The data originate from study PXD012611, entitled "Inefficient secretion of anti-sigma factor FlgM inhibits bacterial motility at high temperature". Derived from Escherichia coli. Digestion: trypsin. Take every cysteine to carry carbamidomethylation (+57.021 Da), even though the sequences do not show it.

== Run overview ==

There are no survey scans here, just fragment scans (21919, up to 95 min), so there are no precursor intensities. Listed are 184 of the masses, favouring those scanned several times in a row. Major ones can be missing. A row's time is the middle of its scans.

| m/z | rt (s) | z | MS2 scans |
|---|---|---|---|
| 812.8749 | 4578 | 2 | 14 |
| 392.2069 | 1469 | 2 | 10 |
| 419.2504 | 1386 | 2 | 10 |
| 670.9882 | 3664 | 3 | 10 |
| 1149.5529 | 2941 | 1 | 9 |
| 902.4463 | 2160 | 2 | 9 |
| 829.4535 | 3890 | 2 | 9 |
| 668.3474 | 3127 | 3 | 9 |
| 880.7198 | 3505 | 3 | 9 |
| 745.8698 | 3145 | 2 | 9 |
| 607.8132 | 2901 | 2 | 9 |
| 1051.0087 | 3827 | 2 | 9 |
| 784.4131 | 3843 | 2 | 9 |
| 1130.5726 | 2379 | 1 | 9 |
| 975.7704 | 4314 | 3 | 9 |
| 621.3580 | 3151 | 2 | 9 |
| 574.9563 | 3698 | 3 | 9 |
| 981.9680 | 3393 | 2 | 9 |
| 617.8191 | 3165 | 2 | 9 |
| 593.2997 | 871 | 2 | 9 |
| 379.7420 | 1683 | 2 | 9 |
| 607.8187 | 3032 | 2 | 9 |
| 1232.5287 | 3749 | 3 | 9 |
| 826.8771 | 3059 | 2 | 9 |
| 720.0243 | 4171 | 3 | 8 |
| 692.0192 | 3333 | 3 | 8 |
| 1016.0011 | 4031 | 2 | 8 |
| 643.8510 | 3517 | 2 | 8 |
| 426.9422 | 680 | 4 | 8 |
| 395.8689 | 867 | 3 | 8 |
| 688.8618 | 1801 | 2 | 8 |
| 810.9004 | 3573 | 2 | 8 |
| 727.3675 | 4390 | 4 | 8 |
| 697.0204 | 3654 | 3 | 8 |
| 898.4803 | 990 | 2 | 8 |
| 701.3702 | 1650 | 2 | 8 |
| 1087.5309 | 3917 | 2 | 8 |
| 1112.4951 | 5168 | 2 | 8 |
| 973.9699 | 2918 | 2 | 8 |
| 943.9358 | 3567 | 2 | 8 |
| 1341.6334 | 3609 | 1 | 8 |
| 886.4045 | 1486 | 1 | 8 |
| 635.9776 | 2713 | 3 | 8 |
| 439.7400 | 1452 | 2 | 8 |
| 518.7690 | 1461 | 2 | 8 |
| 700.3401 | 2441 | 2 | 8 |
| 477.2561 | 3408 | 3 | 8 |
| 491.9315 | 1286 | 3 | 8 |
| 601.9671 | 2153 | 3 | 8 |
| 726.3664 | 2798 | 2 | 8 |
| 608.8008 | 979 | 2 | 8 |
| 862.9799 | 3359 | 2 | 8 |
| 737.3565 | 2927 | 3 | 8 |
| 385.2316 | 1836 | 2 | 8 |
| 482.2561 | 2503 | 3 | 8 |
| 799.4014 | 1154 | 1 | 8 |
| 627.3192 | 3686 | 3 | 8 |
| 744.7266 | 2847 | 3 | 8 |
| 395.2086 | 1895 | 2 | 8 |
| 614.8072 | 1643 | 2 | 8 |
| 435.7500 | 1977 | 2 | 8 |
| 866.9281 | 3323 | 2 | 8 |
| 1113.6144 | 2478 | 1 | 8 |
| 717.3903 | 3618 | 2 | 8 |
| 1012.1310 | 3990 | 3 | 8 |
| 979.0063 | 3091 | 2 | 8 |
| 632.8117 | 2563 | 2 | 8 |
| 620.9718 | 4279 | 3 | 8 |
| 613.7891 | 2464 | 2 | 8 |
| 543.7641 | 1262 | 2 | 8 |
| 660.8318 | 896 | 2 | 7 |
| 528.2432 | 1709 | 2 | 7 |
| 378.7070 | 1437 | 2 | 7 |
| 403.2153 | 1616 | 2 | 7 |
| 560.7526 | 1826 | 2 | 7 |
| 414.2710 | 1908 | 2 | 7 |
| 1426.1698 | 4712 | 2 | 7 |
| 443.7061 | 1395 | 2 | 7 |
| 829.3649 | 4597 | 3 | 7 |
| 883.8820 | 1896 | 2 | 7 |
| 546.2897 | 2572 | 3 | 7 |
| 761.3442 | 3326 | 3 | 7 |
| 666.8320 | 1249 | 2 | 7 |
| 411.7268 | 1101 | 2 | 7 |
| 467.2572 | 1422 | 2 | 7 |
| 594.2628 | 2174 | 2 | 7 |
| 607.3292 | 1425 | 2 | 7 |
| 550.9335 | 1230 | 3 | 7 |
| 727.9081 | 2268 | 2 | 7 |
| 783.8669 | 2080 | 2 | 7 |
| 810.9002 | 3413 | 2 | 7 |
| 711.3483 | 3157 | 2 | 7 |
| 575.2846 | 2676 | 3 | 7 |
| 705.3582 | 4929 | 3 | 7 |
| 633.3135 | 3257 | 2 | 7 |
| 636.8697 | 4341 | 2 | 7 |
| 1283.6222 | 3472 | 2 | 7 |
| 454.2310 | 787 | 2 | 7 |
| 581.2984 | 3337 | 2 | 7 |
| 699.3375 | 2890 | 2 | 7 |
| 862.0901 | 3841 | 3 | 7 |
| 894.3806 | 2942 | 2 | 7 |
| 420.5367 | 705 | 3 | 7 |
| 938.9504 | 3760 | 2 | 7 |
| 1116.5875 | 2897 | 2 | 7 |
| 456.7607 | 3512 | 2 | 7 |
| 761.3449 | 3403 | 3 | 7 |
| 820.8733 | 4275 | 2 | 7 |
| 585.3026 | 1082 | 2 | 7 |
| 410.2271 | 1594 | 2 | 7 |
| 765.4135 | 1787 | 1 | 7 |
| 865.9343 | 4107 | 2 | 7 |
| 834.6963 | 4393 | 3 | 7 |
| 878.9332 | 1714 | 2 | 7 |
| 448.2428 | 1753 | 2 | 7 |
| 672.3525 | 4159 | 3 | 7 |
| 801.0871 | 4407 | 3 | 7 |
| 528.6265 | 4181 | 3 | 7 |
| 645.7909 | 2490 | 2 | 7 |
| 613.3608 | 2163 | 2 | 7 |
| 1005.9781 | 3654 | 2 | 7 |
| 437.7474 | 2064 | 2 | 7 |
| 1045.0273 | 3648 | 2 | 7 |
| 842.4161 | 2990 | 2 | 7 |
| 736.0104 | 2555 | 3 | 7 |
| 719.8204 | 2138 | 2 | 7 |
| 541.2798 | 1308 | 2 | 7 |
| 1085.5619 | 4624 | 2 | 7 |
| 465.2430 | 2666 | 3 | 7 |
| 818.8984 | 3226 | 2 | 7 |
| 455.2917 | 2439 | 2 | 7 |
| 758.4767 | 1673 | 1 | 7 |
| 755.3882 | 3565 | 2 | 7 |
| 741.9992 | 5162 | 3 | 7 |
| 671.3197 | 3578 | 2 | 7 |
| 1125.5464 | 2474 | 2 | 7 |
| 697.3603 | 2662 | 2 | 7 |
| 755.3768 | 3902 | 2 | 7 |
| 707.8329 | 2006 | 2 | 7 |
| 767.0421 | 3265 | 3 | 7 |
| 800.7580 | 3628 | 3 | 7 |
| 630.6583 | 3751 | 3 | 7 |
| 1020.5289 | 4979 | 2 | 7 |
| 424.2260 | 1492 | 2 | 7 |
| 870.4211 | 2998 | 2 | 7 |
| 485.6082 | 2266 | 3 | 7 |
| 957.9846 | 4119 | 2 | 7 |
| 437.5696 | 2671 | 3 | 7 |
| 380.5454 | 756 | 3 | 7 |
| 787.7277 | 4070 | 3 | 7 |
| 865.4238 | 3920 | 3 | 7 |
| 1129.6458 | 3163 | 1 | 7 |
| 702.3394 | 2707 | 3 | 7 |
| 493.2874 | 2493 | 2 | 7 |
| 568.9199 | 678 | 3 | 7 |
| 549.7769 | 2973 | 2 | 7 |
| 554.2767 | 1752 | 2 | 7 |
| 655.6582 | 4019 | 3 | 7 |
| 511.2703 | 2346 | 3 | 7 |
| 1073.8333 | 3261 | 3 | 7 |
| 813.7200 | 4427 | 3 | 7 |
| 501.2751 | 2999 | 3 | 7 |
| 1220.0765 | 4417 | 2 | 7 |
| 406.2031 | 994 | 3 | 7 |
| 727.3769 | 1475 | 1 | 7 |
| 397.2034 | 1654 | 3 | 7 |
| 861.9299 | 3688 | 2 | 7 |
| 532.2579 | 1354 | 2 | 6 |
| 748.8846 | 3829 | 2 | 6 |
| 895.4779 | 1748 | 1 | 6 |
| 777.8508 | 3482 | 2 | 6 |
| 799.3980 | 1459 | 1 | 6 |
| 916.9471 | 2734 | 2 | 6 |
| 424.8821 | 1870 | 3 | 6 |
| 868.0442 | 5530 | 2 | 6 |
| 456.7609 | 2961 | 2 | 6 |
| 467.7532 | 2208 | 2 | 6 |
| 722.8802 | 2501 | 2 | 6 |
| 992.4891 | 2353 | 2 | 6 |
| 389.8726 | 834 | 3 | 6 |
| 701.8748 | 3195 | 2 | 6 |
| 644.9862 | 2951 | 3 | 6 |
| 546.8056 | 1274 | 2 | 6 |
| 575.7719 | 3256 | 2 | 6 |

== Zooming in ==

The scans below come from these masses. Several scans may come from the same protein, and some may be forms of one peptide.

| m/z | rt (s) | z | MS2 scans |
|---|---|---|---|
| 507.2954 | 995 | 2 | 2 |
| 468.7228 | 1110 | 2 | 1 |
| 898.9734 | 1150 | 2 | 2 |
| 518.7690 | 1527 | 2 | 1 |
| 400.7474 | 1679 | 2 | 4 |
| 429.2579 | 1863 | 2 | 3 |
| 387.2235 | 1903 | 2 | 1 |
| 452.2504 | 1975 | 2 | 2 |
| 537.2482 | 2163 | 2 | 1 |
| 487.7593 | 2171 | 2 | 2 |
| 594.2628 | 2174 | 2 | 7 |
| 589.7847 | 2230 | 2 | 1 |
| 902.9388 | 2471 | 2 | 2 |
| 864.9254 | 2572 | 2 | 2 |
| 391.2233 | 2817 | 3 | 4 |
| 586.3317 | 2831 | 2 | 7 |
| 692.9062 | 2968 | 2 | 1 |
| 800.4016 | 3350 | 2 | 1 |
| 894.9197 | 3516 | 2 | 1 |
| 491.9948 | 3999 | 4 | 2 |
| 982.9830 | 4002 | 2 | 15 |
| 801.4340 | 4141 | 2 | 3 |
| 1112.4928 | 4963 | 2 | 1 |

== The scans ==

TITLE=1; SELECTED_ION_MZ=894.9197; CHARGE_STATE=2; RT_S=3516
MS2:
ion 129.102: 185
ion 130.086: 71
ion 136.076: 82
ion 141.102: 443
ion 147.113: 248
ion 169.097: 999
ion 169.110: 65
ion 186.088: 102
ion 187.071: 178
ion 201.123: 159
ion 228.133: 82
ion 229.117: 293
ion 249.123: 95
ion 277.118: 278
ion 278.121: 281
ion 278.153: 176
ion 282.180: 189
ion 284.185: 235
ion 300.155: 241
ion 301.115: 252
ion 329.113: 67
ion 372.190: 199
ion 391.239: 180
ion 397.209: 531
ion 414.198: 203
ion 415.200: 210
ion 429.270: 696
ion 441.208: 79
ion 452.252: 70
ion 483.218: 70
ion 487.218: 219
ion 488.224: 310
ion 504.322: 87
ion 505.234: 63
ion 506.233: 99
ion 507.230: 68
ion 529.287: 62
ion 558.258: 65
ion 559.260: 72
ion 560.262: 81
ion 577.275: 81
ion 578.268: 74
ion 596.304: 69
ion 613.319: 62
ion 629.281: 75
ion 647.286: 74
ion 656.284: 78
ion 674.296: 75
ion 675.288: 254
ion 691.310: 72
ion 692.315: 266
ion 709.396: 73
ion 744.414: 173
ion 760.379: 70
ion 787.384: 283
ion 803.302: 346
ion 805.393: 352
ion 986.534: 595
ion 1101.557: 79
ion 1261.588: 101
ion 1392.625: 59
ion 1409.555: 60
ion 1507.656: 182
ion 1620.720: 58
Likeliest peptide: PALDMCDPQQEILMK [very strong, 99%]
Protein: D-2-hydroxyglutarate dehydrogenase (ydiJ, P77748)
Fragment ions: y1-H2O at 129.102, y1-NH3 at 130.086, a2 at 141.102, y1 at 147.113, b2 at 169.097, y2 at 278.153, b3 at 282.180, internal ALD at 300.155, y3 at 391.239, b4 at 397.209, internal PQQE at 483.218, y4 at 504.322, internal PQQEI at 596.304, b7 at 803.302, y8 at 986.534, y9 at 1101.557, y10 at 1261.588, y11 at 1392.625, y12 at 1507.656, y13 at 1620.720

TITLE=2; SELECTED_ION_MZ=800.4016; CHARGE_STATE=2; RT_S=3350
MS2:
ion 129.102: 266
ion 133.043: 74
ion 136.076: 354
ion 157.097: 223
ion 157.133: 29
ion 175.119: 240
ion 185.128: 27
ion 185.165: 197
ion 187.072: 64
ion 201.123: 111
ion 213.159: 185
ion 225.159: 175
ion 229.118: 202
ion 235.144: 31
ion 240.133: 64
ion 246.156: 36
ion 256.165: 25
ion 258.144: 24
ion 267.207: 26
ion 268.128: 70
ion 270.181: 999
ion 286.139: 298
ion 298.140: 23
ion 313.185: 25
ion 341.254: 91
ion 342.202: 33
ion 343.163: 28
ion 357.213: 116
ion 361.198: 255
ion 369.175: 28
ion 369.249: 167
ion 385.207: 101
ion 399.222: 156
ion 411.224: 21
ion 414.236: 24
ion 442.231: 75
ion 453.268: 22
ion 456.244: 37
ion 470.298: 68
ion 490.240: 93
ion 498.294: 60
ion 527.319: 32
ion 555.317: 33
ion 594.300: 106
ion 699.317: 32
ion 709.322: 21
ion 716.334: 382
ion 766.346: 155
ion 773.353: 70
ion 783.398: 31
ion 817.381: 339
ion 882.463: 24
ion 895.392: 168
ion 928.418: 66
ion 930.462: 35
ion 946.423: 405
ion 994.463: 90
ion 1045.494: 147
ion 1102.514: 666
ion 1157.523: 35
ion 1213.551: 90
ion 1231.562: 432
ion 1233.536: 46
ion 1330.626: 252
Likeliest peptide: GVIVEGVETPEEWR [very strong, 99%]
Protein: Cyclic di-GMP phosphodiesterase PdeH (pdeH, P37646)
Fragment ions: a2 at 129.102, b2 at 157.097, y1 at 175.119, internal VI-CO at 185.165, internal EG at 187.072, internal VE-CO at 201.123, internal VI at 213.159, internal VE at 229.118, internal VEG-H2O at 268.128, b3 at 270.181, internal VEG at 286.139, a4 at 341.254, internal IVE at 342.202, y2 at 361.198, b4 at 369.249, internal VEGV at 385.207, internal IVEG at 399.222, a5 at 470.298, y3 at 490.240, b5 at 498.294, a6 at 527.319, b6 at 555.317, y5 at 716.334, y6 at 817.381, y7-H2O at 928.418, y7 at 946.423, y8 at 1045.494, y9 at 1102.514, y10-H2O at 1213.551, y10 at 1231.562, y11 at 1330.626

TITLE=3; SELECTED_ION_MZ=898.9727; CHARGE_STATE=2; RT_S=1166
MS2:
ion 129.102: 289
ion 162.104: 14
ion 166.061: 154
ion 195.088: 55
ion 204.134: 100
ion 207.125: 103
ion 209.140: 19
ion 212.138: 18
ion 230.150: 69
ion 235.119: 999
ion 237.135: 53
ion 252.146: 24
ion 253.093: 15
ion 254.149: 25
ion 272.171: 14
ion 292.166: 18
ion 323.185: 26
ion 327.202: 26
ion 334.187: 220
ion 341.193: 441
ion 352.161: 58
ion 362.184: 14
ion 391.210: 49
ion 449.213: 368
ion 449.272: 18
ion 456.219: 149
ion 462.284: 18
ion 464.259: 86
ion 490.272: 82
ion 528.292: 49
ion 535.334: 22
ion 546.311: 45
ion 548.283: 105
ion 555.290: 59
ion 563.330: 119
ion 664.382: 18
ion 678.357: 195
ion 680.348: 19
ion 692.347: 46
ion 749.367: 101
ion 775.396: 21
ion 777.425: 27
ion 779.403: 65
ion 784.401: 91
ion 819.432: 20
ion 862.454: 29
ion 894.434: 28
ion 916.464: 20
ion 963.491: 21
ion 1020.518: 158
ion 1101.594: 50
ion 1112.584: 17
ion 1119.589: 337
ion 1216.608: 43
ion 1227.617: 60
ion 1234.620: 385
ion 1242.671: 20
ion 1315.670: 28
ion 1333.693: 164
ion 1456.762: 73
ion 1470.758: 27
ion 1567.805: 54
Likeliest peptide: TKPHVN(+0.98)VGTIGHVDHGK [very strong, 99%]
Protein: Elongation factor Tu (tufA, P0A6N3)
Fragment ions: y1-H2O at 129.102, internal GH at 195.088, y2 at 204.134, internal PH-CO at 207.125, internal HV-CO at 209.140, b2-H2O at 212.138, b2 at 230.150, internal PH at 235.119, internal HV at 237.135, internal DH at 253.093, y3-H2O at 323.185, b3 at 327.202, internal PHV at 334.187, y3 at 341.193, internal HVN(+0.98) at 352.161, internal PHVN(+0.98) at 449.213, y4 at 456.219, internal KPHV at 462.284, b4 at 464.259, a5 at 535.334, internal PHVN(+0.98)V at 548.283, y5 at 555.290, b5 at 563.330, b6 at 678.357, y6 at 692.347, y7 at 749.367, y15-H2O++ at 775.396, b7 at 777.425, y15++ at 784.401, y8 at 862.454, y9 at 963.491, y10 at 1020.518, y11 at 1119.589, y12-H2O at 1216.608, y12 at 1234.620, b12 at 1242.671, y13-H2O at 1315.670, y13 at 1333.693, b14 at 1456.762, y14 at 1470.758, y15 at 1567.805

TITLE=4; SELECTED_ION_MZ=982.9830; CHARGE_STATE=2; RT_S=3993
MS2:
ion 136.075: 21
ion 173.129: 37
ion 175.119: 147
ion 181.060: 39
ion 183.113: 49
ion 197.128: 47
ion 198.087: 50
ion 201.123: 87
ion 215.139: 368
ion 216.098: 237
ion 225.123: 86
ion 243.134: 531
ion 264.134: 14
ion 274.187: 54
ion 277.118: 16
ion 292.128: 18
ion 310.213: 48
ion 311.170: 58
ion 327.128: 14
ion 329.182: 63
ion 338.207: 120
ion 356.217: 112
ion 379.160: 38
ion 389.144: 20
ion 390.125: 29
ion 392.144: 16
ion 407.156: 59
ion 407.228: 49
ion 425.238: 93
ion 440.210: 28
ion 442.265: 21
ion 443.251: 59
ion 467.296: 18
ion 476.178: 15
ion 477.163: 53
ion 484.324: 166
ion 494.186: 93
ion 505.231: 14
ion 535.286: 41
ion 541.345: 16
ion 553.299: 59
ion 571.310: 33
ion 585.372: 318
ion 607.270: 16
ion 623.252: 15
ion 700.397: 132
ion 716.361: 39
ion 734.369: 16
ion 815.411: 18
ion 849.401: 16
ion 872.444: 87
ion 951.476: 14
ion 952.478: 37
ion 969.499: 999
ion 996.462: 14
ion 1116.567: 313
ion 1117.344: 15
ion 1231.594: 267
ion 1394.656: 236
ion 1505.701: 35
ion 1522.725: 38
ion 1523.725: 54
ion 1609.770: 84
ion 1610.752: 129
Likeliest peptide: ELLSQYDFPGDDTPIVR [very strong, 99%]
Protein: Elongation factor Tu (tufA, P0A6N3)
Fragment ions: Y immonium at 136.075, internal LS-CO at 173.129, y1 at 175.119, internal LS-H2O at 183.113, internal SQ-H2O at 198.087, internal LS at 201.123, a2 at 215.139, internal SQ at 216.098, b2-H2O at 225.123, b2 at 243.134, internal QY-CO at 264.134, y2 at 274.187, internal QY at 292.128, internal PIV at 310.213, internal LSQ-H2O at 311.170, internal LSQ at 329.182, b3-H2O at 338.207, b3 at 356.217, internal SQY at 379.160, internal QYD at 407.156, b4-H2O at 425.238, internal LLSQ at 442.265, b4 at 443.251, y4-NH3 at 467.296, y4 at 484.324, internal SQYD at 494.186, b5-H2O at 553.299, b5 at 571.310, y5 at 585.372, y6 at 700.397, b6-H2O at 716.361, b6 at 734.369, b7 at 849.401, y8 at 872.444, y9-H2O at 951.476, y9-NH3 at 952.478, y9 at 969.499, b8 at 996.462, y10 at 1116.567, y11 at 1231.594, y12 at 1394.656, y13-NH3 at 1505.701, y13 at 1522.725, y13 iso1 at 1523.725

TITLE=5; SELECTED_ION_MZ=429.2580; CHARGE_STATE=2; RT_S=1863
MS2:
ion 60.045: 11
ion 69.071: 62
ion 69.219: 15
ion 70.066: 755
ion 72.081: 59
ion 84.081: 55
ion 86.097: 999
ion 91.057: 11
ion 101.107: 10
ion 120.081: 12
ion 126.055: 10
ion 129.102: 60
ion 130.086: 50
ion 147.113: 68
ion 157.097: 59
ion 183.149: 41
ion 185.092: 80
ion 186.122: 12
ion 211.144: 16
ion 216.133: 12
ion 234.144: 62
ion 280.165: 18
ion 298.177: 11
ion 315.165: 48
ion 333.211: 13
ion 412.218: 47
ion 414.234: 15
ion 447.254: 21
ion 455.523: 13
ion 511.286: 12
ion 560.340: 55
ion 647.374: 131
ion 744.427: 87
Likeliest peptide: IPSINVSK [very strong, 99%]
Protein: Pyruvate kinase II (pykA, P21599)
Fragment ions: S immonium at 60.045, P immonium at 70.066, V immonium at 72.081, K-NH3 immonium at 84.081, L/I immonium at 86.097, K immonium at 101.107, y1-H2O at 129.102, y1-NH3 at 130.086, y1 at 147.113, internal PS-CO at 157.097, a2 at 183.149, internal PS at 185.092, b2 at 211.144, y2-H2O at 216.133, y2 at 234.144, b3-H2O at 280.165, b3 at 298.177, internal SIN at 315.165, y3 at 333.211, internal PSIN at 412.218, internal SINV at 414.234, y4 at 447.254, internal PSINV at 511.286, y5 at 560.340, y6 at 647.374, y7 at 744.427

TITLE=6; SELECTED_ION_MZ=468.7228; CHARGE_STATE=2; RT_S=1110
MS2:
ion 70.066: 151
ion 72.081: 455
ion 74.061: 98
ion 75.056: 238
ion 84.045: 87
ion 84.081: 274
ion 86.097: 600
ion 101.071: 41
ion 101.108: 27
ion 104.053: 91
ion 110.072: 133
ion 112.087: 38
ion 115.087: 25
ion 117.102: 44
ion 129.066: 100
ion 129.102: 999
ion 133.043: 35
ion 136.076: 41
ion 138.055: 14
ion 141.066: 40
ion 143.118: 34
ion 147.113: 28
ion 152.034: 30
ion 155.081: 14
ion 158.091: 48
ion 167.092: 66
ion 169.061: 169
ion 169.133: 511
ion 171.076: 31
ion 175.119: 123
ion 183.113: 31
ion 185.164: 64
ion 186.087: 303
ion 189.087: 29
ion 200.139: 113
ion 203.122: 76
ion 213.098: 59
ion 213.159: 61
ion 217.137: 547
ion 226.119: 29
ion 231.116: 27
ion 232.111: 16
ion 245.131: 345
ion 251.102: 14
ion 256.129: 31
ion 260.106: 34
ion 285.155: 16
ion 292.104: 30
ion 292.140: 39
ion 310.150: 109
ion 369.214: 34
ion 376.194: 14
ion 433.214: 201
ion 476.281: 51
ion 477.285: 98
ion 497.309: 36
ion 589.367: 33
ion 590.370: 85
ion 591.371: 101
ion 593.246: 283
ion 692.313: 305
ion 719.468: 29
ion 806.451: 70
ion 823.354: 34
Likeliest peptide: LMVCGGGSR [very strong, 99%]
Protein: Anhydro-N-acetylmuramic acid kinase (anmK, Q8X644)
Fragment ions: V immonium at 72.081, L/I immonium at 86.097, M immonium at 104.053, R-NH3 immonium at 112.087, C(cam) immonium at 133.043, y1-NH3 at 158.091, y1 at 175.119, a2 at 217.137, b2 at 245.131, y4 at 376.194, y5 at 433.214, y6 at 593.246, y7 at 692.313, y8 at 823.354

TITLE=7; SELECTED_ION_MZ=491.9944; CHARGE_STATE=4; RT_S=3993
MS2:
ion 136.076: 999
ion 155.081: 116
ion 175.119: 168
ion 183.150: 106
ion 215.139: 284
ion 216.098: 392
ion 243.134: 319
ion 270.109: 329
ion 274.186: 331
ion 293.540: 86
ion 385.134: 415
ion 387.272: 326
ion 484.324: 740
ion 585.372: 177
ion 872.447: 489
The same neutral mass as scan 4, at another charge and at about the same time. Shared peaks include scan 4's b2, y1, y2, y4, y5 and y8.
Likeliest peptide: ELLSQYDFPGDDTPIVR [strong, 90%]
Protein: Elongation factor Tu (tufA, P0A6N3)
Fragment ions: Y immonium at 136.076, internal PG at 155.081, y1 at 175.119, a2 at 215.139, internal SQ at 216.098, b2 at 243.134, internal PGD at 270.109, y2 at 274.186, internal PGDD at 385.134, y3 at 387.272, y4 at 484.324, y5 at 585.372, y8 at 872.447

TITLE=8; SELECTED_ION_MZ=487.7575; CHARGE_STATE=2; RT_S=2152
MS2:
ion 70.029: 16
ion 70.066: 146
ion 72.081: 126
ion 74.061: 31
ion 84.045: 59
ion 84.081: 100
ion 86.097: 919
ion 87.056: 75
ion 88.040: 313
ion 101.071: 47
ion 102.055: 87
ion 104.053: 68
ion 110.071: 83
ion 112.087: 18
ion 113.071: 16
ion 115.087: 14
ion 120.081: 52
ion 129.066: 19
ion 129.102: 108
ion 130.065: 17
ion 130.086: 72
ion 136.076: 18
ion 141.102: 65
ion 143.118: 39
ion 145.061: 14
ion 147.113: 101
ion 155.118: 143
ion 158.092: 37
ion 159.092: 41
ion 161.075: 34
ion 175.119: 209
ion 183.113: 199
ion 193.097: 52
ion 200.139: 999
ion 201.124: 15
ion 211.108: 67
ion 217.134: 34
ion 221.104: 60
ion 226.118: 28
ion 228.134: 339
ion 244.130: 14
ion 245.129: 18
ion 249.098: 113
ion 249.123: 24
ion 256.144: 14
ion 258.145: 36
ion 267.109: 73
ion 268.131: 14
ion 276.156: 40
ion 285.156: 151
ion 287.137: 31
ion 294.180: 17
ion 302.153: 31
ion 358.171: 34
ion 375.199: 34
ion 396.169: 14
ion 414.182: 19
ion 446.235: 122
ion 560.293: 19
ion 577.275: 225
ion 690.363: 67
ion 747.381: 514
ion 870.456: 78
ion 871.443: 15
Likeliest peptide: NLGLMAAER [very strong, 99%]
Protein: 3-demethoxyubiquinol 3-hydroxylase (ubiF, P75728)
Fragment ions: E-H2O immonium at 84.045, L/I immonium at 86.097, a1 at 87.056, E immonium at 102.055, M immonium at 104.053, R-NH3 immonium at 112.087, y1-NH3 at 158.092, y1 at 175.119, a2 at 200.139, b2-NH3 at 211.108, b2 at 228.134, b3-NH3 at 268.131, b3 at 285.156, y2-NH3 at 287.137, internal GLM at 302.153, y3-NH3 at 358.171, y3 at 375.199, y4 at 446.235, y5 at 577.275, y6 at 690.363, y7 at 747.381

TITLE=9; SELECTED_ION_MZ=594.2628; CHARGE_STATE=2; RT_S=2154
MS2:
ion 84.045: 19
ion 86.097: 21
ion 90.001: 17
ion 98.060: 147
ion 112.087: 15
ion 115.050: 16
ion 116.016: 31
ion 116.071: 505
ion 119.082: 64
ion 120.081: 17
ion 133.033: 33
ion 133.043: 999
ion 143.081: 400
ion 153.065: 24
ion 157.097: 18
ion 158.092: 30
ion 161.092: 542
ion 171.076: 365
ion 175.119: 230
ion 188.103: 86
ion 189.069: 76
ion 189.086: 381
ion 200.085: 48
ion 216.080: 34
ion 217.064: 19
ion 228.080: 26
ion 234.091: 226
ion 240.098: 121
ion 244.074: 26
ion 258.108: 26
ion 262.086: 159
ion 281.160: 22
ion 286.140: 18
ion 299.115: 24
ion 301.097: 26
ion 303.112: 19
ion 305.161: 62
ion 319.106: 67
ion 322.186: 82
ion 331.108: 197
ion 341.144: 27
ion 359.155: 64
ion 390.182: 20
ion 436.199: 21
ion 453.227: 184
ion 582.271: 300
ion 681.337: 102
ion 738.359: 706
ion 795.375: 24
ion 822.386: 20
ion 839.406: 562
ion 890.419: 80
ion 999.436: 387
Likeliest peptide: STCTGVEMFR [very strong, 99%]
Protein: Elongation factor Tu (tufA, P0A6N3)
Fragment ions: E-H2O immonium at 84.045, R-NH3 immonium at 112.087, F immonium at 120.081, C(cam) immonium at 133.043, internal GV at 157.097, y1-NH3 at 158.092, a2 at 161.092, b2-H2O at 171.076, y1 at 175.119, b2 at 189.086, internal TC-CO at 234.091, internal TC-H2O at 244.074, internal TC at 262.086, internal GVE at 286.140, internal CTG-H2O at 301.097, y2-NH3 at 305.161, internal CTG at 319.106, y2 at 322.186, b3-H2O at 331.108, y3-NH3 at 436.199, y3 at 453.227, y4 at 582.271, y5 at 681.337, y6 at 738.359, y7-NH3 at 822.386, y7 at 839.406, y8 at 999.436

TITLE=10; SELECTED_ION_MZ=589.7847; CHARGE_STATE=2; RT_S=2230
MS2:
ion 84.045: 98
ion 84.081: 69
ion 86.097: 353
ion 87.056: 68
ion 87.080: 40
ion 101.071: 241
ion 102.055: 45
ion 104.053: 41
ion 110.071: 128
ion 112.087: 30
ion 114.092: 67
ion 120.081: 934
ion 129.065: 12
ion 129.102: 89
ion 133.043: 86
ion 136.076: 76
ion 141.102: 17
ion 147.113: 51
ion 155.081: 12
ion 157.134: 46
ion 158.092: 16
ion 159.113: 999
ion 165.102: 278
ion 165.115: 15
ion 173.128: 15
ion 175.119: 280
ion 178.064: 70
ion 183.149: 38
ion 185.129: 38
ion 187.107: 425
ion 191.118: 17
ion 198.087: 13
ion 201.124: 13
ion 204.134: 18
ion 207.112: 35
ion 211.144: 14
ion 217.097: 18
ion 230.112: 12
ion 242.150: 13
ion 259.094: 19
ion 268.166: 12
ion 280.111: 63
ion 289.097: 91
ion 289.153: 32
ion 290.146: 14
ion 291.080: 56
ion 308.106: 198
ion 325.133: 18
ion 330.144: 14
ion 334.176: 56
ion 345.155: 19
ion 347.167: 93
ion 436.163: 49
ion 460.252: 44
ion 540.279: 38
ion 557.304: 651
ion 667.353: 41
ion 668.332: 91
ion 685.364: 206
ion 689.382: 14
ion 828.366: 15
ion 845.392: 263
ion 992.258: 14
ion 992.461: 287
Likeliest peptide: SVFCQPLGDR [very strong, 99%]
Protein: Inorganic triphosphatase (ygiF, P30871)
Fragment ions: Q-NH3 immonium at 84.045, L/I immonium at 86.097, Q immonium at 101.071, R-NH3 immonium at 112.087, F immonium at 120.081, C(cam) immonium at 133.043, y1-NH3 at 158.092, a2 at 159.113, y1 at 175.119, internal PL-CO at 183.149, b2 at 187.107, internal PL at 211.144, internal PLG at 268.166, internal FC-CO at 280.111, internal CQ at 289.097, y2 at 290.146, internal FC at 308.106, y3-NH3 at 330.144, b3 at 334.176, y3 at 347.167, internal FCQ at 436.163, y4 at 460.252, y5-NH3 at 540.279, y5 at 557.304, y6-H2O at 667.353, y6-NH3 at 668.332, y6 at 685.364, y7-NH3 at 828.366, y7 at 845.392, y8 at 992.461

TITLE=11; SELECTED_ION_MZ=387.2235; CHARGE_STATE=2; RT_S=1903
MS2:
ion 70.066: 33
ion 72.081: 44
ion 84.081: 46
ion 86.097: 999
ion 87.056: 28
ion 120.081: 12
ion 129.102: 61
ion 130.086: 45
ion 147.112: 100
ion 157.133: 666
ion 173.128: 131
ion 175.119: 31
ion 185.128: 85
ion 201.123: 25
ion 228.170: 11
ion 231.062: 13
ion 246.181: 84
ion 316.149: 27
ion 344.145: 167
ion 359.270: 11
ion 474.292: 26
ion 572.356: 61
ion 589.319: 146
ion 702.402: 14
Likeliest peptide: AIDDLVK [very strong, 99%]
Protein: 2-dehydro-3-deoxyphosphooctonate aldolase (kdsA, Q8XDE7)
Fragment ions: V immonium at 72.081, K-NH3 immonium at 84.081, L/I immonium at 86.097, y1-H2O at 129.102, y1-NH3 at 130.086, y1 at 147.112, a2 at 157.133, b2 at 185.128, y2-H2O at 228.170, internal DD at 231.062, y2 at 246.181, internal IDD at 344.145, y4 at 474.292, y5 at 589.319, y6 at 702.402

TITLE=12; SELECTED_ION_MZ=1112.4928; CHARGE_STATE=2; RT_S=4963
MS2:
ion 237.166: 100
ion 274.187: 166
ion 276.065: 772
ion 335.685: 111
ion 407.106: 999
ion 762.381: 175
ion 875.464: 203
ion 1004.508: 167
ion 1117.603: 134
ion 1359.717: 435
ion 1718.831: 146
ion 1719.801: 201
Likeliest peptide: CDMVDDEELLELVEMEVR [very strong, 99%]
Protein: Elongation factor Tu (tufA, P0A6N3)
Fragment ions: y2 at 274.187, b2 at 276.065, b3 at 407.106, y6 at 762.381, y7 at 875.464, y8 at 1004.508, y11 at 1359.717

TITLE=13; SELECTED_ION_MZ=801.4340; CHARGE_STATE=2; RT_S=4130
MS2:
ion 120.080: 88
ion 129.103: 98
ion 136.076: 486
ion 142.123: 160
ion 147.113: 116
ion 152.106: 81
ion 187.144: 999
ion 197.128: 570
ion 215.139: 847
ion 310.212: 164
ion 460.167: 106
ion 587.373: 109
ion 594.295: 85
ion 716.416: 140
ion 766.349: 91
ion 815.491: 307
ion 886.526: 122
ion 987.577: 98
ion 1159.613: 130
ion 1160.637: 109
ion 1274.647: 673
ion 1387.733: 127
Likeliest peptide: ITIGLNLPSGEM(+15.99)GRK [weak, 60%]; or something else [weak, 40%]
Protein: Aspartate carbamoyltransferase regulatory chain (pyrI, P0A7F5), if the peptide is right
Fragment ions: y1-H2O at 129.103, y1 at 147.113, a2 at 187.144, b2-H2O at 197.128, b2 at 215.139, b3-H2O at 310.212, y12 at 1274.647, y13 at 1387.733

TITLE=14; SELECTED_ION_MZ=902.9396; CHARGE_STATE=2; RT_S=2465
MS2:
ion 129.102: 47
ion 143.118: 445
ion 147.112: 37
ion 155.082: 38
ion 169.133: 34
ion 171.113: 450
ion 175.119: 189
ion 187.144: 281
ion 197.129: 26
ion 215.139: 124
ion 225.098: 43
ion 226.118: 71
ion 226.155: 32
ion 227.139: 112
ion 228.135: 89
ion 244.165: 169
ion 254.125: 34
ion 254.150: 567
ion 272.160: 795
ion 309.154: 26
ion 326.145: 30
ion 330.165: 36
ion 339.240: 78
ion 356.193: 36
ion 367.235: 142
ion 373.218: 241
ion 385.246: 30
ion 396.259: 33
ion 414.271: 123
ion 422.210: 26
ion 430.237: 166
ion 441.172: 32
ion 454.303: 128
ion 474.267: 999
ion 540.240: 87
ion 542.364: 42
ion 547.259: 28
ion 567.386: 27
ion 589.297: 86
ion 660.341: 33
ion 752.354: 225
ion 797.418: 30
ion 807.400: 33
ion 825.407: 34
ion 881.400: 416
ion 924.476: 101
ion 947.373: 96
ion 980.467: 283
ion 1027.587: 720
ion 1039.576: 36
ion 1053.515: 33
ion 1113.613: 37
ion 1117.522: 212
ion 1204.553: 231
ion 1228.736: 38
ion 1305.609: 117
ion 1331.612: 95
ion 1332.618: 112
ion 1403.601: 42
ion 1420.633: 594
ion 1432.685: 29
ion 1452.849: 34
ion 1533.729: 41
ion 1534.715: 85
Likeliest peptide: GITIN(+0.98)TSHVEYDTPTR [very strong, 99%]
Protein: Elongation factor Tu (tufA, P0A6N3)
Fragment ions: a2 at 143.118, b2 at 171.113, y1 at 175.119, internal IT-CO at 187.144, internal IT-H2O at 197.129, internal IT at 215.139, internal SH at 225.098, a3 at 244.165, b3-H2O at 254.150, b3 at 272.160, internal TSH at 326.145, internal TIN(+0.98) at 330.165, y3-NH3 at 356.193, b4-H2O at 367.235, y3 at 373.218, b4 at 385.246, internal N(+0.98)TSH at 441.172, y4 at 474.267, y5 at 589.297, y6 at 752.354, a8 at 797.418, b8-H2O at 807.400, b8 at 825.407, y7 at 881.400, b9 at 924.476, y8 at 980.467, b10 at 1053.515, y9 at 1117.522, y10 at 1204.553, y11 at 1305.609, b12 at 1331.612, b12 iso1 at 1332.618, y12-NH3 at 1403.601, y12 at 1420.633, y13 at 1533.729

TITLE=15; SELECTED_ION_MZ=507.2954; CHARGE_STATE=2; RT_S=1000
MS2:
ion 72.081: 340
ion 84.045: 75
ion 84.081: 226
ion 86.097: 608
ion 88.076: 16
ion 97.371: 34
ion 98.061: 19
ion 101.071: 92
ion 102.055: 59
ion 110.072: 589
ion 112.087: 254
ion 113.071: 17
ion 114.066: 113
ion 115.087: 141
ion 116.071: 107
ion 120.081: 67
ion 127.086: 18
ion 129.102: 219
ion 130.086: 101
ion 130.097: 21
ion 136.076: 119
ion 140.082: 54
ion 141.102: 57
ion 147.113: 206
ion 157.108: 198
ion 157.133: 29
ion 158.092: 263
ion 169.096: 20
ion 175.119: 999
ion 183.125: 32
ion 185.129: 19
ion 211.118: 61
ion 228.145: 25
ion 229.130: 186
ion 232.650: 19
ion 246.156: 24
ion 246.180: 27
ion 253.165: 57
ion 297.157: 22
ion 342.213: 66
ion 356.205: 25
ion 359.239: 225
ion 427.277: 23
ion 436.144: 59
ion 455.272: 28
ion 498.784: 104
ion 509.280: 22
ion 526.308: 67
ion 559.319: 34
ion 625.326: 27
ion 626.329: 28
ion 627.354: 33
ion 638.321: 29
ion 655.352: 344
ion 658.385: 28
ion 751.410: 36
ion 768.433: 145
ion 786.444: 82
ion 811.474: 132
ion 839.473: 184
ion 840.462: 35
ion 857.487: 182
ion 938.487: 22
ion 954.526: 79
Likeliest peptide: RAQVAELAR [very strong, 99%]
Protein: 2-dehydro-3-deoxyphosphooctonate aldolase (kdsA, Q8XDE7)
Fragment ions: V immonium at 72.081, E-H2O immonium at 84.045, L/I immonium at 86.097, Q immonium at 101.071, E immonium at 102.055, R-NH3 immonium at 112.087, y1-H2O at 157.108, internal LA-CO at 157.133, y1-NH3 at 158.092, y1 at 175.119, internal LA at 185.129, b2-NH3 at 211.118, b2 at 228.145, y2-NH3 at 229.130, y2 at 246.156, y3-NH3 at 342.213, b3 at 356.205, y3 at 359.239, a4 at 427.277, b4 at 455.272, precursor-NH3++ at 498.784, b5-NH3 at 509.280, b5 at 526.308, y5 at 559.319, a6 at 627.354, b6-NH3 at 638.321, b6 at 655.352, y6 at 658.385, b7-NH3 at 751.410, b7 at 768.433, y7 at 786.444, a8 at 811.474, b8 at 839.473, y8-NH3 at 840.462, y8 at 857.487

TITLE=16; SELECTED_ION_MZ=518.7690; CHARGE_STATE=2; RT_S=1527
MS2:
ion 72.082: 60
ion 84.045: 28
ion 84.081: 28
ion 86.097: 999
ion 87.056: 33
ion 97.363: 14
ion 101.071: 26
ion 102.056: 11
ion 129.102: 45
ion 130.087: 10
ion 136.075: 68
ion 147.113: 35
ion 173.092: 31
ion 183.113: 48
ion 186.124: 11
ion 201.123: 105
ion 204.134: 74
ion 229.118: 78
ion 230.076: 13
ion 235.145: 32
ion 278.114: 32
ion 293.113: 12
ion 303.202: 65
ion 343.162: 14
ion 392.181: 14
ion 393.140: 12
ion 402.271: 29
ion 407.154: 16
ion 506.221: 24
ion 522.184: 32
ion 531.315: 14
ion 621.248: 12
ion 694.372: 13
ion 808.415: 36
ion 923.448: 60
Likeliest peptide: IDNYEVVGK [very strong, 99%]
Protein: Aspartate carbamoyltransferase regulatory chain (pyrI, P0A7F5)
Fragment ions: V immonium at 72.082, E-H2O immonium at 84.045, K-NH3 immonium at 84.081, L/I immonium at 86.097, N immonium at 87.056, E immonium at 102.056, y1-H2O at 129.102, y1-NH3 at 130.087, Y immonium at 136.075, y1 at 147.113, y2-H2O at 186.124, a2 at 201.123, y2 at 204.134, b2 at 229.118, internal DN at 230.076, internal NY at 278.114, internal YE at 293.113, y3 at 303.202, b3 at 343.162, internal YEV at 392.181, internal DNY at 393.140, y4 at 402.271, internal NYE at 407.154, b4 at 506.221, internal DNYE at 522.184, y5 at 531.315, y6 at 694.372, y7 at 808.415, y8 at 923.448

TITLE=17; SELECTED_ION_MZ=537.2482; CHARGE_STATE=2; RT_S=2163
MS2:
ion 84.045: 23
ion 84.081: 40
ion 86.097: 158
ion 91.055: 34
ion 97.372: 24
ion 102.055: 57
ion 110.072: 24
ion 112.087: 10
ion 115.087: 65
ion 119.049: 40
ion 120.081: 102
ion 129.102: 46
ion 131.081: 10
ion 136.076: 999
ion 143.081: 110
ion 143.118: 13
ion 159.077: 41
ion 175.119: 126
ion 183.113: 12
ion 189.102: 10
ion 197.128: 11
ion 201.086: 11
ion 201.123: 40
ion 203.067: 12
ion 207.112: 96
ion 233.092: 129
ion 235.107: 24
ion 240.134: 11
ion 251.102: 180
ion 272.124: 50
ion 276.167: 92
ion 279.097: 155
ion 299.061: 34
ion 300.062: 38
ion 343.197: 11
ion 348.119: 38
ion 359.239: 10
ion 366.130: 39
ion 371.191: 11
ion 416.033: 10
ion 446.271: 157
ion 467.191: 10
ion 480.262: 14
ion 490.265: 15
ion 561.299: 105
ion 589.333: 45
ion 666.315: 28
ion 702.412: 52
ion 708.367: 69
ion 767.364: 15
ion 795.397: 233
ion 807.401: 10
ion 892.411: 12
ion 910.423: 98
Likeliest peptide: YDSFDSALR [very strong, 99%]
Protein: D-2-hydroxyglutarate dehydrogenase (ydiJ, P77748)
Fragment ions: L/I immonium at 86.097, R-NH3 immonium at 112.087, F immonium at 120.081, internal SA-CO at 131.081, Y immonium at 136.076, internal SA at 159.077, y1 at 175.119, internal DS at 203.067, internal SF-CO at 207.112, internal SF at 235.107, a2 at 251.102, b2 at 279.097, b3-H2O at 348.119, y3 at 359.239, b3 at 366.130, y4 at 446.271, y5 at 561.299, y6 at 708.367, y7 at 795.397, y8-H2O at 892.411, y8 at 910.423
Another precursor seems to contribute: AAEVLVVDTR/2 at m/z 536.80, with b2 at 143.081, b3 at 272.124, y2 at 276.167, b4 at 371.191, y4 at 490.265, y5 at 589.333, y6 at 702.412

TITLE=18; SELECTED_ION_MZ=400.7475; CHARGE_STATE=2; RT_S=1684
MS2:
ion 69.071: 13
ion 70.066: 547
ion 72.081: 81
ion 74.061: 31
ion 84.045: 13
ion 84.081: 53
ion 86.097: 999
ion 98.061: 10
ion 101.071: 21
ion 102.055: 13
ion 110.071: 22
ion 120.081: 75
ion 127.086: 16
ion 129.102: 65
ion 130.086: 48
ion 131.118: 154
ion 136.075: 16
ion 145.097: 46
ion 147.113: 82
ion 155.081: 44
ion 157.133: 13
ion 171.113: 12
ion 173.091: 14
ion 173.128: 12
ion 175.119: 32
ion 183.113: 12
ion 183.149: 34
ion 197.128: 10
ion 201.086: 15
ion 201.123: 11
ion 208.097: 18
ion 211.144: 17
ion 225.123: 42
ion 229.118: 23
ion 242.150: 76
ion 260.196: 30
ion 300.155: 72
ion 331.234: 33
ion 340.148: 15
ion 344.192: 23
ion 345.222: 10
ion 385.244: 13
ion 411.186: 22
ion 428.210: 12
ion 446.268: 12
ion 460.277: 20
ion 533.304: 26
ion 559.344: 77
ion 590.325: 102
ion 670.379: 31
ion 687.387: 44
Likeliest peptide: LQVEAIK [very strong, 98%]
Protein: Aspartate carbamoyltransferase regulatory chain (pyrI, P0A7F5)
Fragment ions: V immonium at 72.081, E-H2O immonium at 84.045, K-NH3 immonium at 84.081, L/I immonium at 86.097, Q immonium at 101.071, E immonium at 102.055, y1-H2O at 129.102, y1-NH3 at 130.086, y1 at 147.113, internal EA-CO at 173.091, internal EA at 201.086, internal VE-CO at 201.123, b2-NH3 at 225.123, internal VE at 229.118, b2 at 242.150, y2 at 260.196, internal VEA at 300.155, y3 at 331.234, internal QVEA at 428.210, y4 at 460.277, y5 at 559.344, y6-NH3 at 670.379

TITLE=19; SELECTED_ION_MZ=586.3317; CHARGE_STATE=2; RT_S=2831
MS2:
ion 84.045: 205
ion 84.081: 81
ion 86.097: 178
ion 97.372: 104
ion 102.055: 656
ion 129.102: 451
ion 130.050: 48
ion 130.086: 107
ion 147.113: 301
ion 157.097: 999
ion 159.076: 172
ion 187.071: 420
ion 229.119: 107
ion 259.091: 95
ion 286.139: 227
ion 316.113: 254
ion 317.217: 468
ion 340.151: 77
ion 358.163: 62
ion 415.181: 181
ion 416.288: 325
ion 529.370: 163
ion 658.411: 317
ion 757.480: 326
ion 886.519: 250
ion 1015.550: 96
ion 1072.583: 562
Likeliest peptide: VGEEVEIVGIK [very strong, 99%]
Protein: Elongation factor Tu (tufA, P0A6N3)
Fragment ions: E-H2O immonium at 84.045, K-NH3 immonium at 84.081, L/I immonium at 86.097, E immonium at 102.055, a2 at 129.102, y1-NH3 at 130.086, y1 at 147.113, b2 at 157.097, internal GE-CO at 159.076, internal GE at 187.071, internal EV at 229.119, internal EE at 259.091, b3 at 286.139, internal GEE at 316.113, y3 at 317.217, b4 at 415.181, y4 at 416.288, y5 at 529.370, y6 at 658.411, y7 at 757.480, y8 at 886.519, y10 at 1072.583

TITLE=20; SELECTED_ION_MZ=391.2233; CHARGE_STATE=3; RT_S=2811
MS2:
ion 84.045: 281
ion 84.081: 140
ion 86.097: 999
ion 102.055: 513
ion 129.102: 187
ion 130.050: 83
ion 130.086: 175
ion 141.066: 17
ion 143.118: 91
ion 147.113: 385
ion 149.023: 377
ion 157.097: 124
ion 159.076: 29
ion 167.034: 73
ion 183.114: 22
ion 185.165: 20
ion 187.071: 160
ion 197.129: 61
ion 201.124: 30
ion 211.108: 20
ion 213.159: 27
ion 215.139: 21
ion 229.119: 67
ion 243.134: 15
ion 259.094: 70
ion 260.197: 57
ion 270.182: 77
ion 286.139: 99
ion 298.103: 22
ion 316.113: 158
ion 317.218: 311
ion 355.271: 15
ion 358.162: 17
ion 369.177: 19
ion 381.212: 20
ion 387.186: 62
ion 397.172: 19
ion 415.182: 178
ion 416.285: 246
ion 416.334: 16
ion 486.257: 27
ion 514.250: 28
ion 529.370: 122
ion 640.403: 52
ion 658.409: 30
The same neutral mass as scan 19, at another charge and at about the same time. Shared peaks include that scan's b2, b3, b4, y1, y3, y4, y5 and y6.
Likeliest peptide: VGEEVEIVGIK [very strong, 99%]
Protein: Elongation factor Tu (tufA, P0A6N3)
Fragment ions: E-H2O immonium at 84.045, K-NH3 immonium at 84.081, L/I immonium at 86.097, E immonium at 102.055, a2 at 129.102, y1-NH3 at 130.086, y1 at 147.113, b2 at 157.097, internal GE-CO at 159.076, internal IV-CO at 185.165, internal GE at 187.071, internal EV-CO at 201.124, internal EV-H2O at 211.108, internal IV at 213.159, internal EI-CO at 215.139, internal EV at 229.119, internal EI at 243.134, internal EE at 259.094, y2 at 260.197, internal IVG at 270.182, b3 at 286.139, internal GEE-H2O at 298.103, internal GEE at 316.113, y3 at 317.218, internal EEV at 358.162, a4 at 387.186, b4-H2O at 397.172, b4 at 415.182, y4 at 416.285, a5 at 486.257, b5 at 514.250, y5 at 529.370, y6-H2O at 640.403, y6 at 658.409

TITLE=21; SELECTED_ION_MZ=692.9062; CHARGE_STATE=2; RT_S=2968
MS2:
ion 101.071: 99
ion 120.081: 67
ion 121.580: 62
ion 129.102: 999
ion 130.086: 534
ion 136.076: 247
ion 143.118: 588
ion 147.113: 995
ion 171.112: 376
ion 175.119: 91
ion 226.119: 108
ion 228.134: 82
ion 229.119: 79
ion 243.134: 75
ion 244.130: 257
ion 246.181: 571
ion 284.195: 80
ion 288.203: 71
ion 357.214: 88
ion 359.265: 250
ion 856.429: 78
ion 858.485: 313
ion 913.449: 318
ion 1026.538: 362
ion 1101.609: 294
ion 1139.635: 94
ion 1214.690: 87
Likeliest peptide: GLIDKDEAAILVK [very strong, 99%]
Protein: Acyl-coenzyme A dehydrogenase (fadE, Q8X7R2)
Fragment ions: y1-H2O at 129.102, y1-NH3 at 130.086, a2 at 143.118, y1 at 147.113, b2 at 171.112, internal ID at 229.119, internal DK at 244.130, y2 at 246.181, b3 at 284.195, y3 at 359.265, y8 at 858.485, b9 at 913.449, b10 at 1026.538, y10 at 1101.609, b11 at 1139.635, y11 at 1214.690

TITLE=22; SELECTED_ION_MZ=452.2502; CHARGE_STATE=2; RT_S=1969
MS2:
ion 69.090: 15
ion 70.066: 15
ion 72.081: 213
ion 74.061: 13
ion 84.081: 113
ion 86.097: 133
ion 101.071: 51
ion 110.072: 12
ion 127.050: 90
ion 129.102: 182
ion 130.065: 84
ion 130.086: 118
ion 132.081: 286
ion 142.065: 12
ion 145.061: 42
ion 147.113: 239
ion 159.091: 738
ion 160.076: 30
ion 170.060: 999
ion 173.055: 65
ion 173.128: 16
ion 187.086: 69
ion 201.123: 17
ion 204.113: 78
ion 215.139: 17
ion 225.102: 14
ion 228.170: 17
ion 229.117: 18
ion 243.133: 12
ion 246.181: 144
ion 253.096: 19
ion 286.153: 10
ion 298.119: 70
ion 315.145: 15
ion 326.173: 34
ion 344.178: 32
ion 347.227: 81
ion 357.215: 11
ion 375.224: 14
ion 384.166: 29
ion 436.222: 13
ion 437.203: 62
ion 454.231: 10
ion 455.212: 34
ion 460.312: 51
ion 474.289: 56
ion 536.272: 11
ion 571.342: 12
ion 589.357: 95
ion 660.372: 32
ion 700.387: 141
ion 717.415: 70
Likeliest peptide: WQEITVK [very strong, 99%]
Protein: Flagella synthesis protein FlgN (flgN, P43533)
Fragment ions: V immonium at 72.081, T immonium at 74.061, K-NH3 immonium at 84.081, L/I immonium at 86.097, Q immonium at 101.071, y1-H2O at 129.102, y1-NH3 at 130.086, y1 at 147.113, W immonium at 159.091, internal TV-CO at 173.128, internal TV at 201.123, internal IT at 215.139, y2-H2O at 228.170, internal EI at 243.133, y2 at 246.181, b2-NH3 at 298.119, b2 at 315.145, y3 at 347.227, y4 at 460.312, y5-H2O at 571.342, y5 at 589.357, y6-NH3 at 700.387, y6 at 717.415

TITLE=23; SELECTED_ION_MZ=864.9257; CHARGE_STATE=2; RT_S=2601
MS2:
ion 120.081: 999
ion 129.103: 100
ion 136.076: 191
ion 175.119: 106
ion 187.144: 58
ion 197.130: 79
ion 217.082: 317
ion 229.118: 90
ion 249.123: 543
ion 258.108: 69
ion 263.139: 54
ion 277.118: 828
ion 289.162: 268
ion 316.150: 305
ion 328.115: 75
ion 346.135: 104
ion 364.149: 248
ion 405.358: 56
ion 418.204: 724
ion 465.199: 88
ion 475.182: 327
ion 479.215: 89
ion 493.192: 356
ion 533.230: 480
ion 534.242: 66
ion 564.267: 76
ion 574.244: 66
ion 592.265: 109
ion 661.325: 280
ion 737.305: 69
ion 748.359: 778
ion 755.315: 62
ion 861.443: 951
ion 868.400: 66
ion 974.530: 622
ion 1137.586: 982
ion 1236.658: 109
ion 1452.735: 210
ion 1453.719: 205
Likeliest peptide: FESEVYILSKDEGGR [very strong, 99%]
Protein: Elongation factor Tu (tufA, P0A6N3)
Fragment ions: F immonium at 120.081, Y immonium at 136.076, y1 at 175.119, internal ES at 217.082, internal EV at 229.118, a2 at 249.123, internal VY at 263.139, b2 at 277.118, y3 at 289.162, internal SEV at 316.150, b3-H2O at 346.135, b3 at 364.149, y4 at 418.204, a4 at 465.199, b4-H2O at 475.182, internal SEVY at 479.215, b4 at 493.192, y5 at 533.230, a5 at 564.267, b5-H2O at 574.244, b5 at 592.265, y6 at 661.325, b6-H2O at 737.305, y7 at 748.359, b6 at 755.315, y8 at 861.443, b7 at 868.400, y9 at 974.530, y10 at 1137.586, y11 at 1236.658, y13 at 1452.735

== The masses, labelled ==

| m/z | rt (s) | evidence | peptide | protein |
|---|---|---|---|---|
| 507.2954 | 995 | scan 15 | RAQVAELAR | kdsA |
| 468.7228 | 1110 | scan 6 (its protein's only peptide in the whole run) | LMVCGGGSR | anmK (rests on one peptide) |
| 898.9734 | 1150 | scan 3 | TKPHVN(+0.98)VGTIGHVDHGK | tufA |
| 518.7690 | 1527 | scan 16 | IDNYEVVGK | pyrI |
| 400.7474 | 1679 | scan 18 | LQVEAIK | pyrI |
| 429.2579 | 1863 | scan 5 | IPSINVSK | pykA |
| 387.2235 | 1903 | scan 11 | AIDDLVK | kdsA |
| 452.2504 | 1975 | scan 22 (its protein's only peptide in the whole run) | WQEITVK | flgN (rests on one peptide) |
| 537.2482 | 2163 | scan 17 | YDSFDSALR | ydiJ |
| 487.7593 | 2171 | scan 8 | NLGLMAAER | ubiF |
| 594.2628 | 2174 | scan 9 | STCTGVEMFR | tufA |
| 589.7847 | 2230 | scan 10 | SVFCQPLGDR | ygiF |
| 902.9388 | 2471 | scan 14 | GITIN(+0.98)TSHVEYDTPTR | tufA |
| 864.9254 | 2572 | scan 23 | FESEVYILSKDEGGR | tufA |
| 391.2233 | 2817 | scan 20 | VGEEVEIVGIK | tufA |
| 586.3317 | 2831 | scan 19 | VGEEVEIVGIK | tufA |
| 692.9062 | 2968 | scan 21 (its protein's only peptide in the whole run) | GLIDKDEAAILVK | fadE (rests on one peptide) |
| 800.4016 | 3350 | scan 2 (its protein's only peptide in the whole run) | GVIVEGVETPEEWR | pdeH (rests on one peptide) |
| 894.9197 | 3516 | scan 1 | PALDMCDPQQEILMK | ydiJ |
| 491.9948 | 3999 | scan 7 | ELLSQYDFPGDDTPIVR | tufA |
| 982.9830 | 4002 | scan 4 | ELLSQYDFPGDDTPIVR | tufA |
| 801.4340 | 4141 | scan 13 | ITIGLNLPSGEM(+15.99)GRK (uncertain) | pyrI, if the peptide is right |
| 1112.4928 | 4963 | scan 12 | CDMVDDEELLELVEMEVR | tufA |

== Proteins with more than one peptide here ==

- Scans 1 and 17: 2 peptides of D-2-hydroxyglutarate dehydrogenase (ydiJ, P77748). These scans cover residues 292-300 and 465-479 of its 1018 residues.
- Scans 3, 4, 7, 9, 12, 14, 19, 20 and 23: 7 peptides of Elongation factor Tu (tufA, P0A6N3). These scans cover residues 9-25, 60-75, 138-172, 239-249, 254-263 and 305-319 of its 394 residues.
- Scans 11 and 15: 2 peptides of 2-dehydro-3-deoxyphosphooctonate aldolase (kdsA, Q8XDE7). These scans cover residues 218-226 and 269-275 of its 284 residues.
- Scans 16 and 18: 2 peptides of Aspartate carbamoyltransferase regulatory chain (pyrI, P0A7F5). These scans cover residues 7-13 and 86-94 of its 153 residues. Scan 13 may belong here too.